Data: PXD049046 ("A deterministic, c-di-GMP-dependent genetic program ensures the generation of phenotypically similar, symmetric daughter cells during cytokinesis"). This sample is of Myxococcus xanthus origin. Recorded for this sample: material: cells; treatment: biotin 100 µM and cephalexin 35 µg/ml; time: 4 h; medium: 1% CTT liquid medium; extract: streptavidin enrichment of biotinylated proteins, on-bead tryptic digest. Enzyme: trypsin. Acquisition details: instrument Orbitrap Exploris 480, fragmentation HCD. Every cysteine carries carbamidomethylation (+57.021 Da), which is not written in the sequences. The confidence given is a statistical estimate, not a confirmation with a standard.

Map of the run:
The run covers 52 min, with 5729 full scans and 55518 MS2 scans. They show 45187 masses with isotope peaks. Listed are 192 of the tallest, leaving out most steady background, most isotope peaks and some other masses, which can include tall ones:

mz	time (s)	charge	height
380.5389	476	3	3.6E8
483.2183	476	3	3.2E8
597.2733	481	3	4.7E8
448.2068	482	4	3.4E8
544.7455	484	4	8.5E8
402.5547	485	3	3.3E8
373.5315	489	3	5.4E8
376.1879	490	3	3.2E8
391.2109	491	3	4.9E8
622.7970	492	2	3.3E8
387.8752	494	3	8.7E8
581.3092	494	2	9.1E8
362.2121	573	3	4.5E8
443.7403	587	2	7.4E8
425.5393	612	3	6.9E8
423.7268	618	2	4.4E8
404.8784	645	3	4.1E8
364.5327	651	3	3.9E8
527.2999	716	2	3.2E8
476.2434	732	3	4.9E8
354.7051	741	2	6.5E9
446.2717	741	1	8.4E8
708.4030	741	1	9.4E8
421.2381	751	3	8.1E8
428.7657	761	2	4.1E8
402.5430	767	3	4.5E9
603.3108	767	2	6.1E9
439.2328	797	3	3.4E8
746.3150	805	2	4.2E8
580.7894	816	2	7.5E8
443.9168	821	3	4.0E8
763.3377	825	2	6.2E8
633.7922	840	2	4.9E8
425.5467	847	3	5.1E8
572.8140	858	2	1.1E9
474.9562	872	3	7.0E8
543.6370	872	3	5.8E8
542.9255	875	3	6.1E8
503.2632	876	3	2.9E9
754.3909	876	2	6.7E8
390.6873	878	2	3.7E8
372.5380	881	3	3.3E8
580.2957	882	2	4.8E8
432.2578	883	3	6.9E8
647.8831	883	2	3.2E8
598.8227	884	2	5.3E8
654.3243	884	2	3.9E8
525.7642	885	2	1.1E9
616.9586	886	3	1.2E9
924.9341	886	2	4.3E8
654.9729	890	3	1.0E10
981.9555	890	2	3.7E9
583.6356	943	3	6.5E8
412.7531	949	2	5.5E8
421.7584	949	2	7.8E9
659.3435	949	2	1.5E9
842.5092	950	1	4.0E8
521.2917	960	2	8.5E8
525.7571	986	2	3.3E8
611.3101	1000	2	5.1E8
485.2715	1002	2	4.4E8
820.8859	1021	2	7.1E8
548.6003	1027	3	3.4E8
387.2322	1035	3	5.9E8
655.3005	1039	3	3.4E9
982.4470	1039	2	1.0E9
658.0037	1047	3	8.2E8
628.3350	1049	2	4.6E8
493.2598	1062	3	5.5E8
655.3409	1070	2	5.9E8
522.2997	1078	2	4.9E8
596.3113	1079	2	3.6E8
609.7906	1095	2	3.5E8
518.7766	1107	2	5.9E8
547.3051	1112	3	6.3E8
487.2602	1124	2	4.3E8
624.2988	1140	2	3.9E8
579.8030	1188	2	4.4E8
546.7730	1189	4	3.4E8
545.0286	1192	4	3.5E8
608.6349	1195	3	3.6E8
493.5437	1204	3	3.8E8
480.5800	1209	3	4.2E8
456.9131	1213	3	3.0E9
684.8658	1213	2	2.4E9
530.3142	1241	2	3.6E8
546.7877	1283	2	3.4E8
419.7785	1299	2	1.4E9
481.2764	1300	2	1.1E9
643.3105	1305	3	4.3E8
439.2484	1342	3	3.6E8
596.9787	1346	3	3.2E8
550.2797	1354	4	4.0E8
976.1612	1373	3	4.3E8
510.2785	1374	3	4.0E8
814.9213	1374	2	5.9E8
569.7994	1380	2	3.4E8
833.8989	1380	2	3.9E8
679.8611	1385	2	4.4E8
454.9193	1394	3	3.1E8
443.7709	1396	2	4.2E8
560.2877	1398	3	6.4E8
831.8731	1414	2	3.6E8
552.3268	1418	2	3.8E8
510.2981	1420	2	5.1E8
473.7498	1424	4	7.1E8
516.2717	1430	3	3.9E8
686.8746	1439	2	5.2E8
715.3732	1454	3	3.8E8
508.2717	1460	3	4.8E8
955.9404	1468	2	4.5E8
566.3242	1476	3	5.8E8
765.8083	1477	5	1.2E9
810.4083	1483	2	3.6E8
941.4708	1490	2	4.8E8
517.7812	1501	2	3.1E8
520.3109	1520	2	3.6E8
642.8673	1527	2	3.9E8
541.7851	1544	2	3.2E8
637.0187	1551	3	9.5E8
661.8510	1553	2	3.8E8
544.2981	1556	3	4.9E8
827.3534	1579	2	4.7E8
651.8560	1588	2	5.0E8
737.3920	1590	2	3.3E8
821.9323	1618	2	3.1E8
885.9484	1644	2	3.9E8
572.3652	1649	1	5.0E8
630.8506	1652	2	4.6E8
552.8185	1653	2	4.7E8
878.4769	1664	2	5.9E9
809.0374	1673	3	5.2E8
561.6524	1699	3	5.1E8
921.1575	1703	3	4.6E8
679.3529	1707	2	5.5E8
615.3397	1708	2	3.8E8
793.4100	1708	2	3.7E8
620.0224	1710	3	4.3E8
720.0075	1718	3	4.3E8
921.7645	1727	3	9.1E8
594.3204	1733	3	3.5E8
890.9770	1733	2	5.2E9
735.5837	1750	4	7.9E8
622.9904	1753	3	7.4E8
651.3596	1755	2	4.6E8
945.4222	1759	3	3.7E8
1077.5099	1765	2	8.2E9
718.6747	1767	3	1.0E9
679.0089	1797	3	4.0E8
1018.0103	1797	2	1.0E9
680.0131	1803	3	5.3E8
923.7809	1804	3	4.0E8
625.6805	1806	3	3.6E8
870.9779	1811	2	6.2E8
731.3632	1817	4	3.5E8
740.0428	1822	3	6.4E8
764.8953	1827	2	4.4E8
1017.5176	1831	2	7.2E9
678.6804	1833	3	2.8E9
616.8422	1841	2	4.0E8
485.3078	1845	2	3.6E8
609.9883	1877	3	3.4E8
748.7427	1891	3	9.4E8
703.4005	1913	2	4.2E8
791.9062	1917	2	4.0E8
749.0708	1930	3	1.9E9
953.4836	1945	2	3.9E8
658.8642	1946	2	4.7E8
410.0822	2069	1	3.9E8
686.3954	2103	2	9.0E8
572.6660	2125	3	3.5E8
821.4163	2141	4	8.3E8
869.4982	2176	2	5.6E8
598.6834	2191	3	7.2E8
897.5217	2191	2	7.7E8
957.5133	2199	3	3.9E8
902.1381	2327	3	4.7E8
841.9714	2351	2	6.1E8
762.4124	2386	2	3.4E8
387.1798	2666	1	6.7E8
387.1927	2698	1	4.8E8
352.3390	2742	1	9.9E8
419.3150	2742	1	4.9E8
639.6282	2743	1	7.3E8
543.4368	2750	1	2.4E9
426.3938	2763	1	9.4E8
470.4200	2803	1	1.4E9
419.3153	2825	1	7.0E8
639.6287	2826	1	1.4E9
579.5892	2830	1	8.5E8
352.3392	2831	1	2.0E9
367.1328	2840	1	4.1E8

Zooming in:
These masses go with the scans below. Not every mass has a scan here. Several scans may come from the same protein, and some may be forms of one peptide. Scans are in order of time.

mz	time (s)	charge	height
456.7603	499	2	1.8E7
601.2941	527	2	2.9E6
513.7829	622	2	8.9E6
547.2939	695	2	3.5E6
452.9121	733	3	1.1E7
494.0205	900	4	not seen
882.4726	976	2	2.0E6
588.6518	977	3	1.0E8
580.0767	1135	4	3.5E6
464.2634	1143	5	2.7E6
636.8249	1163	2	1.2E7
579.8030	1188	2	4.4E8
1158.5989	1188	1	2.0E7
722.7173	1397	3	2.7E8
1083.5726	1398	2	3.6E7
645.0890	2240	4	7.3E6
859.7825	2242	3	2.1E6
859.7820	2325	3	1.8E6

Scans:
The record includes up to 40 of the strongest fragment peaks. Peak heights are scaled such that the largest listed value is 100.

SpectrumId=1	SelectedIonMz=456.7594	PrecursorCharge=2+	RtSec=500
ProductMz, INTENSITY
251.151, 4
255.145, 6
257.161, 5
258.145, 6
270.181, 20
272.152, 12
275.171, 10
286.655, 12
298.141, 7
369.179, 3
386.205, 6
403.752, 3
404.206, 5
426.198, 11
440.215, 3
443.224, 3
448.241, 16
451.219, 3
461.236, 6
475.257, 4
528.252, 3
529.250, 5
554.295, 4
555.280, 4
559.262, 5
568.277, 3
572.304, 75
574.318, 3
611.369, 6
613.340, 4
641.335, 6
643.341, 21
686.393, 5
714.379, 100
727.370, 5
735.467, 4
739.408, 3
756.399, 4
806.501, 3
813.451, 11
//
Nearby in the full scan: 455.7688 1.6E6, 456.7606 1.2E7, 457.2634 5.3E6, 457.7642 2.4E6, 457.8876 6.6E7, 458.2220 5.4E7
Top hit: VVAAPAEQK
Posterior probability: 0.99
What each peak is: 714.379 y7, 572.304 y5, 643.341 y6, 270.181 b3, 286.655 y5^2, 426.198 int(PAEQ), 813.451 y8, 275.171 y2, 298.141 int(PAE), 258.145 y2-NH3, 386.205 y3-H2O, 257.161 y2-H2O, 555.280 y5-NH3, 554.295 y5-H2O, 369.179 int(APAE)

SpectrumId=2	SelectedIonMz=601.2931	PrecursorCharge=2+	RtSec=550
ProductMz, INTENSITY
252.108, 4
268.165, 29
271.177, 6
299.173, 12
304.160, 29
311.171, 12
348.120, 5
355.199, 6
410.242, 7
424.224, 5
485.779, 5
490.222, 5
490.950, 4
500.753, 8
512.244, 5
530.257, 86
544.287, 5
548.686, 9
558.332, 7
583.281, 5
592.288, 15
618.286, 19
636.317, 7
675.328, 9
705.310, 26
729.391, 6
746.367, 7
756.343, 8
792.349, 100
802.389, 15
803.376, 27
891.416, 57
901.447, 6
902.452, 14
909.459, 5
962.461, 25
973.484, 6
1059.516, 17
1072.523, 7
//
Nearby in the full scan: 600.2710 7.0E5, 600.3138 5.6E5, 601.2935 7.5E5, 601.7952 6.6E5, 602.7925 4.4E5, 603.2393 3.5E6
Top hit: AAPAVSSGAADER
Posterior probability: 0.99
What each peak is: 792.349 y8, 530.257 y11^2, 891.416 y9, 304.160 y2, 268.165 int(PAV), 705.310 y7, 962.461 y10, 618.286 y6, 1059.516 y11, 592.288 p-H2O^2, 311.171 b4, 410.242 b5, 355.199 int(PAVS), 490.222 y4

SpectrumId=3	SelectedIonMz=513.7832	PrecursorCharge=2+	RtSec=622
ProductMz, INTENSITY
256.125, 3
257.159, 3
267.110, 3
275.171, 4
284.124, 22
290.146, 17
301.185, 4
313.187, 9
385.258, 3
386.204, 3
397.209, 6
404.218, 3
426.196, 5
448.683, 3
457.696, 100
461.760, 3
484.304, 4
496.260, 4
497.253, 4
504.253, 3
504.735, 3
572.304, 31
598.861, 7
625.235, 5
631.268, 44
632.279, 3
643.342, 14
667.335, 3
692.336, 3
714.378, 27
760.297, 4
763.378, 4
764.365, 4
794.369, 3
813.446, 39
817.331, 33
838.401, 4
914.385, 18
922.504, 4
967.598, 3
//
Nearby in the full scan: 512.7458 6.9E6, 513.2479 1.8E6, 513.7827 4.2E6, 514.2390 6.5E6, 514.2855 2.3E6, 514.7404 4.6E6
Relative to scan 1, the neutral mass is about 114.05 Da heavier. Shared peaks include that scan's y2, y5, y6, y7 and y8.
Top hit: NVVAAPAEQK
Posterior probability: 0.99
What each peak is: 813.446 y8, 572.304 y5, 714.378 y7, 643.342 y6, 313.187 b3, 426.196 int(PAEQ), 275.171 y2, 386.204 y3-H2O, 404.218 y3, 257.159 y2-H2O
Probably co-isolated: IPGEPEDDR (2+), giving 290.146 y2, 397.209 b4, 631.268 y5, 817.331 y7, 914.385 y8

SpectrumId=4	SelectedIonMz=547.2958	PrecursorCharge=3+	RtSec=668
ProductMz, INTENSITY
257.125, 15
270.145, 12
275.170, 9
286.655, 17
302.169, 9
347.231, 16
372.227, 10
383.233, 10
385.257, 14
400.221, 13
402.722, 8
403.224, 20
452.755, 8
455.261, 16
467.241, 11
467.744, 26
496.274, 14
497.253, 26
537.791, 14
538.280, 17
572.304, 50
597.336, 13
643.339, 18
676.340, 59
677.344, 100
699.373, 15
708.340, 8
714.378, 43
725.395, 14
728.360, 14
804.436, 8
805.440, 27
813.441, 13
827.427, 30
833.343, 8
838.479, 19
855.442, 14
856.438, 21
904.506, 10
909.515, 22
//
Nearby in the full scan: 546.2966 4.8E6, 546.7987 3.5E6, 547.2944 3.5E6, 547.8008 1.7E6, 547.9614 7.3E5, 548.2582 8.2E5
Against scan 3, this peptide measures about 613.31 Da heavier. The peaks in common include that scan's y2, y5, y6, y7 and y8.
Top hit: LEGGEKNVVAAPAEQK
Posterior probability: 0.90
What each peak is: 572.304 y5, 714.378 y7, 827.427 b8, 643.339 y6, 286.655 y5^2, 699.373 y14^2, 728.360 b7, 813.441 y8, 275.170 y2

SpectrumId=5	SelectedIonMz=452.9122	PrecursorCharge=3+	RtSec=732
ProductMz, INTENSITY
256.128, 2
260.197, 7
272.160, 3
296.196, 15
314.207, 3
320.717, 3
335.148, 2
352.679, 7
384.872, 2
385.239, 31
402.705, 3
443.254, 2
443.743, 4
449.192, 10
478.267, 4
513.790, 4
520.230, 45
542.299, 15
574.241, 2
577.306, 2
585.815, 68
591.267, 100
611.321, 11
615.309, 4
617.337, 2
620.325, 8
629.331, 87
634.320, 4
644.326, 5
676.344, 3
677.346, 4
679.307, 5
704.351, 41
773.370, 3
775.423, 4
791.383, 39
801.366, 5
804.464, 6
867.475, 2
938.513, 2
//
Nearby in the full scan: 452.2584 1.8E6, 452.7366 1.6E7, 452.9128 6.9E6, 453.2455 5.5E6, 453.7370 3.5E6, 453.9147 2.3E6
Top hit: VSSGAADERVPLR
Posterior probability: 0.99
What each peak is: 629.331 y12^2, 585.815 y11^2, 385.239 y6^2, 542.299 y10^2, 620.325 y12-H2O^2, 513.790 y9^2, 478.267 y8^2, 320.717 y5^2, 867.475 y7-NH3, 577.306 y11-NH3^2, 938.513 y8-NH3, 256.128 b3-H2O

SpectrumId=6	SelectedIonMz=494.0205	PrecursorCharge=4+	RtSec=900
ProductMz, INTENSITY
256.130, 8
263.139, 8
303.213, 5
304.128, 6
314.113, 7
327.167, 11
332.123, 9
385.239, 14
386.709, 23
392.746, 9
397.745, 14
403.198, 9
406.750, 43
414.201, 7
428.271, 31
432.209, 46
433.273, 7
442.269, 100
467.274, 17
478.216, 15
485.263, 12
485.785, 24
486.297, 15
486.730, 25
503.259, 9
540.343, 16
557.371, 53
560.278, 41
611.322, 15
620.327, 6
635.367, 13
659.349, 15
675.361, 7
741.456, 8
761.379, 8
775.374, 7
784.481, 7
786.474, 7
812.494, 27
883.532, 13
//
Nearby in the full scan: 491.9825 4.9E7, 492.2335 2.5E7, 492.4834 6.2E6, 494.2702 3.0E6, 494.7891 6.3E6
Top hit: ARPAAPAVS(-18.01)SGAADERVPLR
Posterior probability: 0.15
Not ruled out: ARPAAPAVSS(-18.01)GAADERVPLR - 0.15; ARPAAPAVSSGAAD(-18.01)ERVPLR - 0.10
What each peak is, taking the likeliest candidate: 467.274 b5, 611.322 y12-H2O^2, 385.239 y6^2, 635.367 b7, 620.327 y12^2

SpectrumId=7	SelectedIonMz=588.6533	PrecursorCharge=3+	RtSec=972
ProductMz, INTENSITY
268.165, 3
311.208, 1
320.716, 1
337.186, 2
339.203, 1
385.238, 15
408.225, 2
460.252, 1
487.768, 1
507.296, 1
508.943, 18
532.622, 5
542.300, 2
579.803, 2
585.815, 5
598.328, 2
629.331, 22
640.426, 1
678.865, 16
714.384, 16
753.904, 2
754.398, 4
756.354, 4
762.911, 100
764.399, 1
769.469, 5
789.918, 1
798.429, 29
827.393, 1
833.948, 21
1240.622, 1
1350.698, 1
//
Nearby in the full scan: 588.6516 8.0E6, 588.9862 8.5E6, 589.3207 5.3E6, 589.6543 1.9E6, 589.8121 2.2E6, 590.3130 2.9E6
Relative to scan 5, this peptide measures about 407.22 Da heavier. Recurring here: scan 5's y5^2, y6^2, y10^2, y11^2 and y12^2.
Top hit: PAAPAVSSGAADERVPLR
Posterior probability: 0.99
What each peak is: 762.911 y15^2, 798.429 y16^2, 629.331 y12^2, 833.948 y17^2, 508.943 y15^3, 714.384 y14^2, 678.865 y13^2, 385.238 y6^2, 585.815 y11^2, 769.469 y6, 532.622 y16^3, 754.398 y15-NH3^2, 268.165 int(PAV), 408.225 b5, 542.300 y10^2, 337.186 b4, 753.904 y15-H2O^2, 507.296 b6, 339.203 int(APAV), 640.426 y5, 1240.622 y12-NH3, 789.918 y16-NH3^2, 320.716 y5^2

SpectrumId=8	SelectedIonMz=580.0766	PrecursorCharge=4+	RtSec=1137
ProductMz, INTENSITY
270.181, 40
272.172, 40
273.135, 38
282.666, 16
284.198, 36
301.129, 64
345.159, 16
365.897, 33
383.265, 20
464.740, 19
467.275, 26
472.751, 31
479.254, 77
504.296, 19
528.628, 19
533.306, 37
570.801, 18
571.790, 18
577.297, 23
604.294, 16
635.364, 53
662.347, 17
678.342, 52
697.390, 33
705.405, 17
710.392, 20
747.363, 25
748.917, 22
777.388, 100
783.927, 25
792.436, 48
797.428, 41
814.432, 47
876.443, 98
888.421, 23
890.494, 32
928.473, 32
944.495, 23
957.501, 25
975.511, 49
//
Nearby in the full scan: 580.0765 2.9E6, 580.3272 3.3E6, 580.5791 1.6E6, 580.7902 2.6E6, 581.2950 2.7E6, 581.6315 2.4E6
Top hit: ARPAAPAVSSGAADERVPLRGLR
Posterior probability: 0.90
What each peak is: 635.364 b7, 792.436 y15^2, 365.897 y9^3, 697.390 y21^3, 890.494 b10-H2O, 467.275 b5, 783.927 y15-NH3^2, 748.917 y14^2, 528.628 y15^3, 705.405 y13^2, 282.666 b6^2
Probably co-isolated: ALVVDDSLTAR (2+), giving 284.198 b3, 383.265 b4, 662.347 y6, 876.443 y8, 975.511 y9

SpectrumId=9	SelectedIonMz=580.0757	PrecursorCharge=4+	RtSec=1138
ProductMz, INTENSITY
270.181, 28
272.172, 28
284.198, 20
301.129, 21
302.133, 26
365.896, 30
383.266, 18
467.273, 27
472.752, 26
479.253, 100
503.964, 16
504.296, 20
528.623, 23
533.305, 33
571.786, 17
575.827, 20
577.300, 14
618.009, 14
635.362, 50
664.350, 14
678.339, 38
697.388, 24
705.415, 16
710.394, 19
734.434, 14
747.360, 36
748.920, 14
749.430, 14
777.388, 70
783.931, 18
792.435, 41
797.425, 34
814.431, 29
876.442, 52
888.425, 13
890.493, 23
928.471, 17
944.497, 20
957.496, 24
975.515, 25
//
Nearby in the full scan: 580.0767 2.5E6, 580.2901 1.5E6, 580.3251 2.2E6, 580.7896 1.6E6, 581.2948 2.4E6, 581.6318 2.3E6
Same precursor as scan 8 and at about the same time. Shared peaks include that scan's b5, b7, y9^3, y14^2, y15^2, y15^3 and y21^3.
Top hit: ARPAAPAVSSGAADERVPLRGLR
Posterior probability: 0.90
What each peak is: 635.362 b7, 792.435 y15^2, 365.896 y9^3, 467.273 b5, 697.388 y21^3, 890.493 b10-H2O, 528.623 y15^3, 575.827 p-NH3^4, 783.931 y15-NH3^2, 749.430 y22^3, 748.920 y14^2, 734.434 b8
Probably co-isolated: ALVVDDSLTAR (2+), giving 284.198 b3, 383.266 b4, 876.442 y8, 975.515 y9

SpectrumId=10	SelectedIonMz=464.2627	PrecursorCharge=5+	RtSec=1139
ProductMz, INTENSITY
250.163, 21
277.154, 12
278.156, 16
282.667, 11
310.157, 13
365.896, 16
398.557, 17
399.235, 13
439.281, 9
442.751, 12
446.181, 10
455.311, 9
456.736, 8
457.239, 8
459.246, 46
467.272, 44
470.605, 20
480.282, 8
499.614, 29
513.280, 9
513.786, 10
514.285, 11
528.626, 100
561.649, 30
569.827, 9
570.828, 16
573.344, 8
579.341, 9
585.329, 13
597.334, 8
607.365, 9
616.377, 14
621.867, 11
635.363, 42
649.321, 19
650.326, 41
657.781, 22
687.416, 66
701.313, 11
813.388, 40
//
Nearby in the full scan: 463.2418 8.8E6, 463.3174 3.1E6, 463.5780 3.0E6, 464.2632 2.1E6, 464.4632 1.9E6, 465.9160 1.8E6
Same neutral mass as scan 8, at another charge and at about the same time. The peaks in common include that scan's b5, b6^2, b7, y9^3 and y15^3.
Top hit: ARPAAPAVSSGAADERVPLRGLR
Posterior probability: 0.90
What each peak is: 528.626 y15^3, 467.272 b5, 635.363 b7, 561.649 y16^3, 499.614 y14^3, 470.605 y13^3, 365.896 y9^3, 585.329 y17^3, 282.667 b6^2, 439.281 a5, 607.365 a7

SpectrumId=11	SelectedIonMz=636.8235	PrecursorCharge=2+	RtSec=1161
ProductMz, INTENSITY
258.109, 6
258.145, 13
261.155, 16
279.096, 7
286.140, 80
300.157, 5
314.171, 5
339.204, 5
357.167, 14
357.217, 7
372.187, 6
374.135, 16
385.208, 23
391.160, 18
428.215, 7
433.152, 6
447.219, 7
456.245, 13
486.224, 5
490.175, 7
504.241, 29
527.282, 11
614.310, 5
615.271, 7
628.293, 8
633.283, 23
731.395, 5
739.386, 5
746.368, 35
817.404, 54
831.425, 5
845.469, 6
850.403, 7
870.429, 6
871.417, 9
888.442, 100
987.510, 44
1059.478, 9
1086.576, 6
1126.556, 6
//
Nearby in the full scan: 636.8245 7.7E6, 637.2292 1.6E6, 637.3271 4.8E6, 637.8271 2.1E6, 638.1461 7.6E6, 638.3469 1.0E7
Top hit: ADVVAALEGGEKN
Posterior probability: 0.99
What each peak is: 888.442 y9, 286.140 b3, 817.404 y8, 987.510 y10, 746.368 y7, 504.241 y5, 385.208 b4, 633.283 y6, 261.155 y2, 456.245 b5, 258.145 a3, 527.282 b6, 871.417 y9-NH3, 615.271 y6-H2O, 447.219 y4, 372.187 y3-H2O, 870.429 y9-H2O, 1086.576 y11, 300.157 int(LEG), 314.171 int(DVV)

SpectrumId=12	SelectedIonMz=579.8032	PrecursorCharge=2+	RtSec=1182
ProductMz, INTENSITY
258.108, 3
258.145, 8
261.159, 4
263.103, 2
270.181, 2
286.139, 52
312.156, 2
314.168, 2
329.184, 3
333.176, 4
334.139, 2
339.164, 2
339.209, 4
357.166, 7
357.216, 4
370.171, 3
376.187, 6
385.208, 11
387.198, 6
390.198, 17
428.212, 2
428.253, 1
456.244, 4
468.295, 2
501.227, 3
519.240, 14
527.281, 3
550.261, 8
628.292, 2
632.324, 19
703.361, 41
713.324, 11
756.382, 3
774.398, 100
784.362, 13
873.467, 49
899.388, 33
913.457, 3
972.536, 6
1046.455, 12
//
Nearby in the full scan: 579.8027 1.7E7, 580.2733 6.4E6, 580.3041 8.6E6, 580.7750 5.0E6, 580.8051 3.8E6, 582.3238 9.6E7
Against scan 11, this peptide measures about 114.04 Da lighter. The peaks in common include scan 11's b3, b4, b5 and b6. Shifted by that mass: that scan's y4 to 333.176 (y3 here), y5 to 390.198 (y4 here), y6 to 519.240 (y5 here), y7 to 632.324 (y6 here), y8 to 703.361 (y7 here).
Top hit: ADVVAALEGGEK
Posterior probability: 0.99
What each peak is: 774.398 y8, 286.139 b3, 873.467 y9, 703.361 y7, 632.324 y6, 390.198 y4, 519.240 y5, 385.208 b4, 258.145 a3, 972.536 y10, 333.176 y3, 456.244 b5, 357.216 a4, 501.227 y5-H2O, 527.281 b6, 756.382 y8-H2O, 270.181 int(VVA), 314.168 int(DVV), 428.253 a5
Probably co-isolated: IFDAYYPDR (2+), giving 261.159 b2, 376.187 b3, 387.198 y3, 550.261 y4, 713.324 y5, 784.362 y6, 899.388 y7, 1046.455 y8

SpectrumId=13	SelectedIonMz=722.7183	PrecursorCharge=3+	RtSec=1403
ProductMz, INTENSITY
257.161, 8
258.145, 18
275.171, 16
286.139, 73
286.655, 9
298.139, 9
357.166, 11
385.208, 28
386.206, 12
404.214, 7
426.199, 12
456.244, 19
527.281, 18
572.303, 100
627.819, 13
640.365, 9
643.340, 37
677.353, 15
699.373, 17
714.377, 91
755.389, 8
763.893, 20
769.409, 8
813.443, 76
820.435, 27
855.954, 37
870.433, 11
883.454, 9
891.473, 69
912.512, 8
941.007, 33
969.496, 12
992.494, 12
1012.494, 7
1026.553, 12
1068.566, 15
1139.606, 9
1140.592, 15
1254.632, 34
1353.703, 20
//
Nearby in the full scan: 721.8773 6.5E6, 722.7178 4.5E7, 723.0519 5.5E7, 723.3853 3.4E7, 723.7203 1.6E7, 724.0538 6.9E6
Compared with scan 4, this peptide measures about 526.27 Da heavier. The peaks in common include scan 4's y2, y5, y5^2, y6, y7, y8 and y14^2. Shifted by that mass: scan 4's b7 to 1254.632 (b13 here), b8 to 1353.703 (b14 here).
Top hit: ADVVAALEGGEKNVVAAPAEQK
Posterior probability: 0.99
What each peak is: 572.303 y5, 714.377 y7, 813.443 y8, 286.139 b3, 891.473 y18^2, 643.340 y6, 855.954 y17^2, 1254.632 b13, 941.007 y19^2, 385.208 b4, 820.435 y16^2, 763.893 y15^2, 1353.703 b14, 456.244 b5, 527.281 b6, 258.145 a3, 699.373 y14^2, 275.171 y2, 1140.592 b12, 677.353 b14^2, 627.819 b13^2, 386.206 y3-H2O, 426.199 int(PAEQ), 1026.553 y10, 286.655 y5^2, 640.365 b7, 883.454 b10, 298.139 int(PAE), 912.512 y9, 769.409 b8, 257.161 y2-H2O, 404.214 y3, 1012.494 b11

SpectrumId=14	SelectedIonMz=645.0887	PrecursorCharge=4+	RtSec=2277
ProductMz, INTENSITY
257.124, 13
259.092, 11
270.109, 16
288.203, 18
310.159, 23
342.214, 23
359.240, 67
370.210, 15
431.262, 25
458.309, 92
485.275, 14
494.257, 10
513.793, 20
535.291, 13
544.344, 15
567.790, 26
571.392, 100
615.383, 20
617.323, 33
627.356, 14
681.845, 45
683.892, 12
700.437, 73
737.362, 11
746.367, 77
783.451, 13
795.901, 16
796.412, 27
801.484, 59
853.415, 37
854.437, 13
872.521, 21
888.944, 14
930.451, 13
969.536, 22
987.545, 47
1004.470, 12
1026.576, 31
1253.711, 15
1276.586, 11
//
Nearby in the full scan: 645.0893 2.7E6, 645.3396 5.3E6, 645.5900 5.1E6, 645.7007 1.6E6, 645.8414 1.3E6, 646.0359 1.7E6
Top hit: SKFTAPHFAFVEEVDATELVALR
Posterior probability: 0.99
What each peak is: 571.392 y5, 458.309 y4, 746.367 b13^2, 700.437 y6, 359.240 y3, 801.484 y7, 987.545 y9, 681.845 b12^2, 853.415 b15^2, 617.323 b11^2, 567.790 b10^2, 342.214 y3-NH3, 969.536 y9-H2O, 872.521 y8, 288.203 y2, 795.901 b14^2, 485.275 y9-H2O^2, 535.291 b5, 930.451 b17-H2O^2, 737.362 b13-H2O^2, 259.092 int(EE), 494.257 b9^2

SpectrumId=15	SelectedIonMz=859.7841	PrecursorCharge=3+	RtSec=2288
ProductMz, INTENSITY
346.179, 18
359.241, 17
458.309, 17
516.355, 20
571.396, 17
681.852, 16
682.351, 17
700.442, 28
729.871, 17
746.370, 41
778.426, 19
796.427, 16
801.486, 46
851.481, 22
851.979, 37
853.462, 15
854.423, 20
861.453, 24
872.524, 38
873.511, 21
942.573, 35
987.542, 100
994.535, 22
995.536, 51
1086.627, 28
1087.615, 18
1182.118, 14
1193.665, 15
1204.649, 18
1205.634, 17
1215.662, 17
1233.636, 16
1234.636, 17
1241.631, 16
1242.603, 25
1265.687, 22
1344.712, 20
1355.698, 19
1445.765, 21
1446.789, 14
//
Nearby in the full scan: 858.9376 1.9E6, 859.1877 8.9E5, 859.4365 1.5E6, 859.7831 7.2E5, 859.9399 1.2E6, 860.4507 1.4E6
The same neutral mass as scan 14, at another charge and at about the same time. Recurring here: that scan's b13^2, y3, y4, y5, y6, y7, y8 and y9.
Top hit: SKFTAPHFAFVEEVDATELVALR
Posterior probability: 0.90
What each peak is: 987.542 y9, 801.486 y7, 746.370 b13^2, 872.524 y8, 1086.627 y10, 700.442 y6, 1344.712 y12, 346.179 b3-NH3, 359.241 y3, 682.351 b12^2+i, 1234.636 b11+i, 458.309 y4, 571.396 y5, 1215.662 y11, 681.852 b12^2, 1233.636 b11

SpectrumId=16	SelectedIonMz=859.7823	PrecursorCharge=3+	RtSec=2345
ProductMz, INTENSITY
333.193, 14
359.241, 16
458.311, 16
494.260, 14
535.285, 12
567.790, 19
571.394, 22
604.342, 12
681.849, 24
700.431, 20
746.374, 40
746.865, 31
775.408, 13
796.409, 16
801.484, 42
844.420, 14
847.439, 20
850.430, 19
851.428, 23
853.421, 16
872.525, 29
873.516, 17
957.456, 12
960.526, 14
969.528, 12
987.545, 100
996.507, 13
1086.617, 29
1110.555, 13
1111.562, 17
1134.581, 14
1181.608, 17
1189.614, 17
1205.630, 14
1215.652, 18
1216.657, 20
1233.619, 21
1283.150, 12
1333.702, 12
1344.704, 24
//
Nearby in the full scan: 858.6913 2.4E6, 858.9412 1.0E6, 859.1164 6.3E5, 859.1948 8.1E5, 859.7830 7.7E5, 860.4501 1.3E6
The same neutral mass as scan 14, at another charge. The peaks in common include scan 14's b15^2, y3, y4, y5, y6, y7, y8 and y9.
Top hit: SKFTAPHFAFVEEVDATELVALR
Posterior probability: 0.99
What each peak is: 987.545 y9, 801.484 y7, 746.374 b13^2, 872.525 y8, 1086.617 y10, 681.849 b12^2, 1344.704 y12, 571.394 y5, 1233.619 b11, 1216.657 y11+i, 700.431 y6, 567.790 b10^2, 1215.652 y11, 1181.608 y21^2, 853.421 b15^2, 359.241 y3, 458.311 y4, 844.420 b15-H2O^2, 1134.581 b10, 494.260 b9^2, 969.528 y9-H2O, 535.285 b5

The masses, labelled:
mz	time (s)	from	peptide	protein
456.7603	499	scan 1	VVAAPAEQK	Dihydrolipoamide acetyltransferase component of pyruvate dehydrogenase complex (Q9X6X2)
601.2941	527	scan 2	AAPAVSSGAADER	Dihydrolipoamide acetyltransferase component of pyruvate dehydrogenase complex (Q9X6X2)
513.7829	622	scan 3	NVVAAPAEQK	Dihydrolipoamide acetyltransferase component of pyruvate dehydrogenase complex (Q9X6X2)
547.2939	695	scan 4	LEGGEKNVVAAPAEQK	Dihydrolipoamide acetyltransferase component of pyruvate dehydrogenase complex (Q9X6X2)
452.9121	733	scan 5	VSSGAADERVPLR	Dihydrolipoamide acetyltransferase component of pyruvate dehydrogenase complex (Q9X6X2)
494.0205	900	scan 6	ARPAAPAVS(-18.01)SGAADERVPLR (only a guess)	Dihydrolipoamide acetyltransferase component of pyruvate dehydrogenase complex (Q9X6X2), if the peptide is right
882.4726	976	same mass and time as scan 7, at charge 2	PAAPAVSSGAADERVPLR	Dihydrolipoamide acetyltransferase component of pyruvate dehydrogenase complex (Q9X6X2)
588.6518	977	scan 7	PAAPAVSSGAADERVPLR	Dihydrolipoamide acetyltransferase component of pyruvate dehydrogenase complex (Q9X6X2)
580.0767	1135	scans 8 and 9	ARPAAPAVSSGAADERVPLRGLR	Dihydrolipoamide acetyltransferase component of pyruvate dehydrogenase complex (Q9X6X2)
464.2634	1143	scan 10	ARPAAPAVSSGAADERVPLRGLR	Dihydrolipoamide acetyltransferase component of pyruvate dehydrogenase complex (Q9X6X2)
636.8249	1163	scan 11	ADVVAALEGGEKN	Dihydrolipoamide acetyltransferase component of pyruvate dehydrogenase complex (Q9X6X2)
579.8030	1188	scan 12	ADVVAALEGGEK	Dihydrolipoamide acetyltransferase component of pyruvate dehydrogenase complex (Q9X6X2)
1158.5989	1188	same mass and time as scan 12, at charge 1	ADVVAALEGGEK	Dihydrolipoamide acetyltransferase component of pyruvate dehydrogenase complex (Q9X6X2)
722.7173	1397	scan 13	ADVVAALEGGEKNVVAAPAEQK	Dihydrolipoamide acetyltransferase component of pyruvate dehydrogenase complex (Q9X6X2)
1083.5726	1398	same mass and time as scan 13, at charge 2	ADVVAALEGGEKNVVAAPAEQK	Dihydrolipoamide acetyltransferase component of pyruvate dehydrogenase complex (Q9X6X2)
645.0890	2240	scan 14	SKFTAPHFAFVEEVDATELVALR	Dihydrolipoamide acetyltransferase component of pyruvate dehydrogenase complex (Q9X6X2)
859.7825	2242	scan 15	SKFTAPHFAFVEEVDATELVALR	Dihydrolipoamide acetyltransferase component of pyruvate dehydrogenase complex (Q9X6X2)
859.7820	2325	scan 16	SKFTAPHFAFVEEVDATELVALR	Dihydrolipoamide acetyltransferase component of pyruvate dehydrogenase complex (Q9X6X2)

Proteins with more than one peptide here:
- Scans 1, 2, 3, 4, 5, 7, 8, 9, 10, 11, 12, 13, 14, 15 and 16: 11 peptides of Dihydrolipoamide acetyltransferase component of pyruvate dehydrogenase complex (Q9X6X2). These scans cover residues 148-192 and 202-224 of its 416 residues. Scan 6 may belong here too.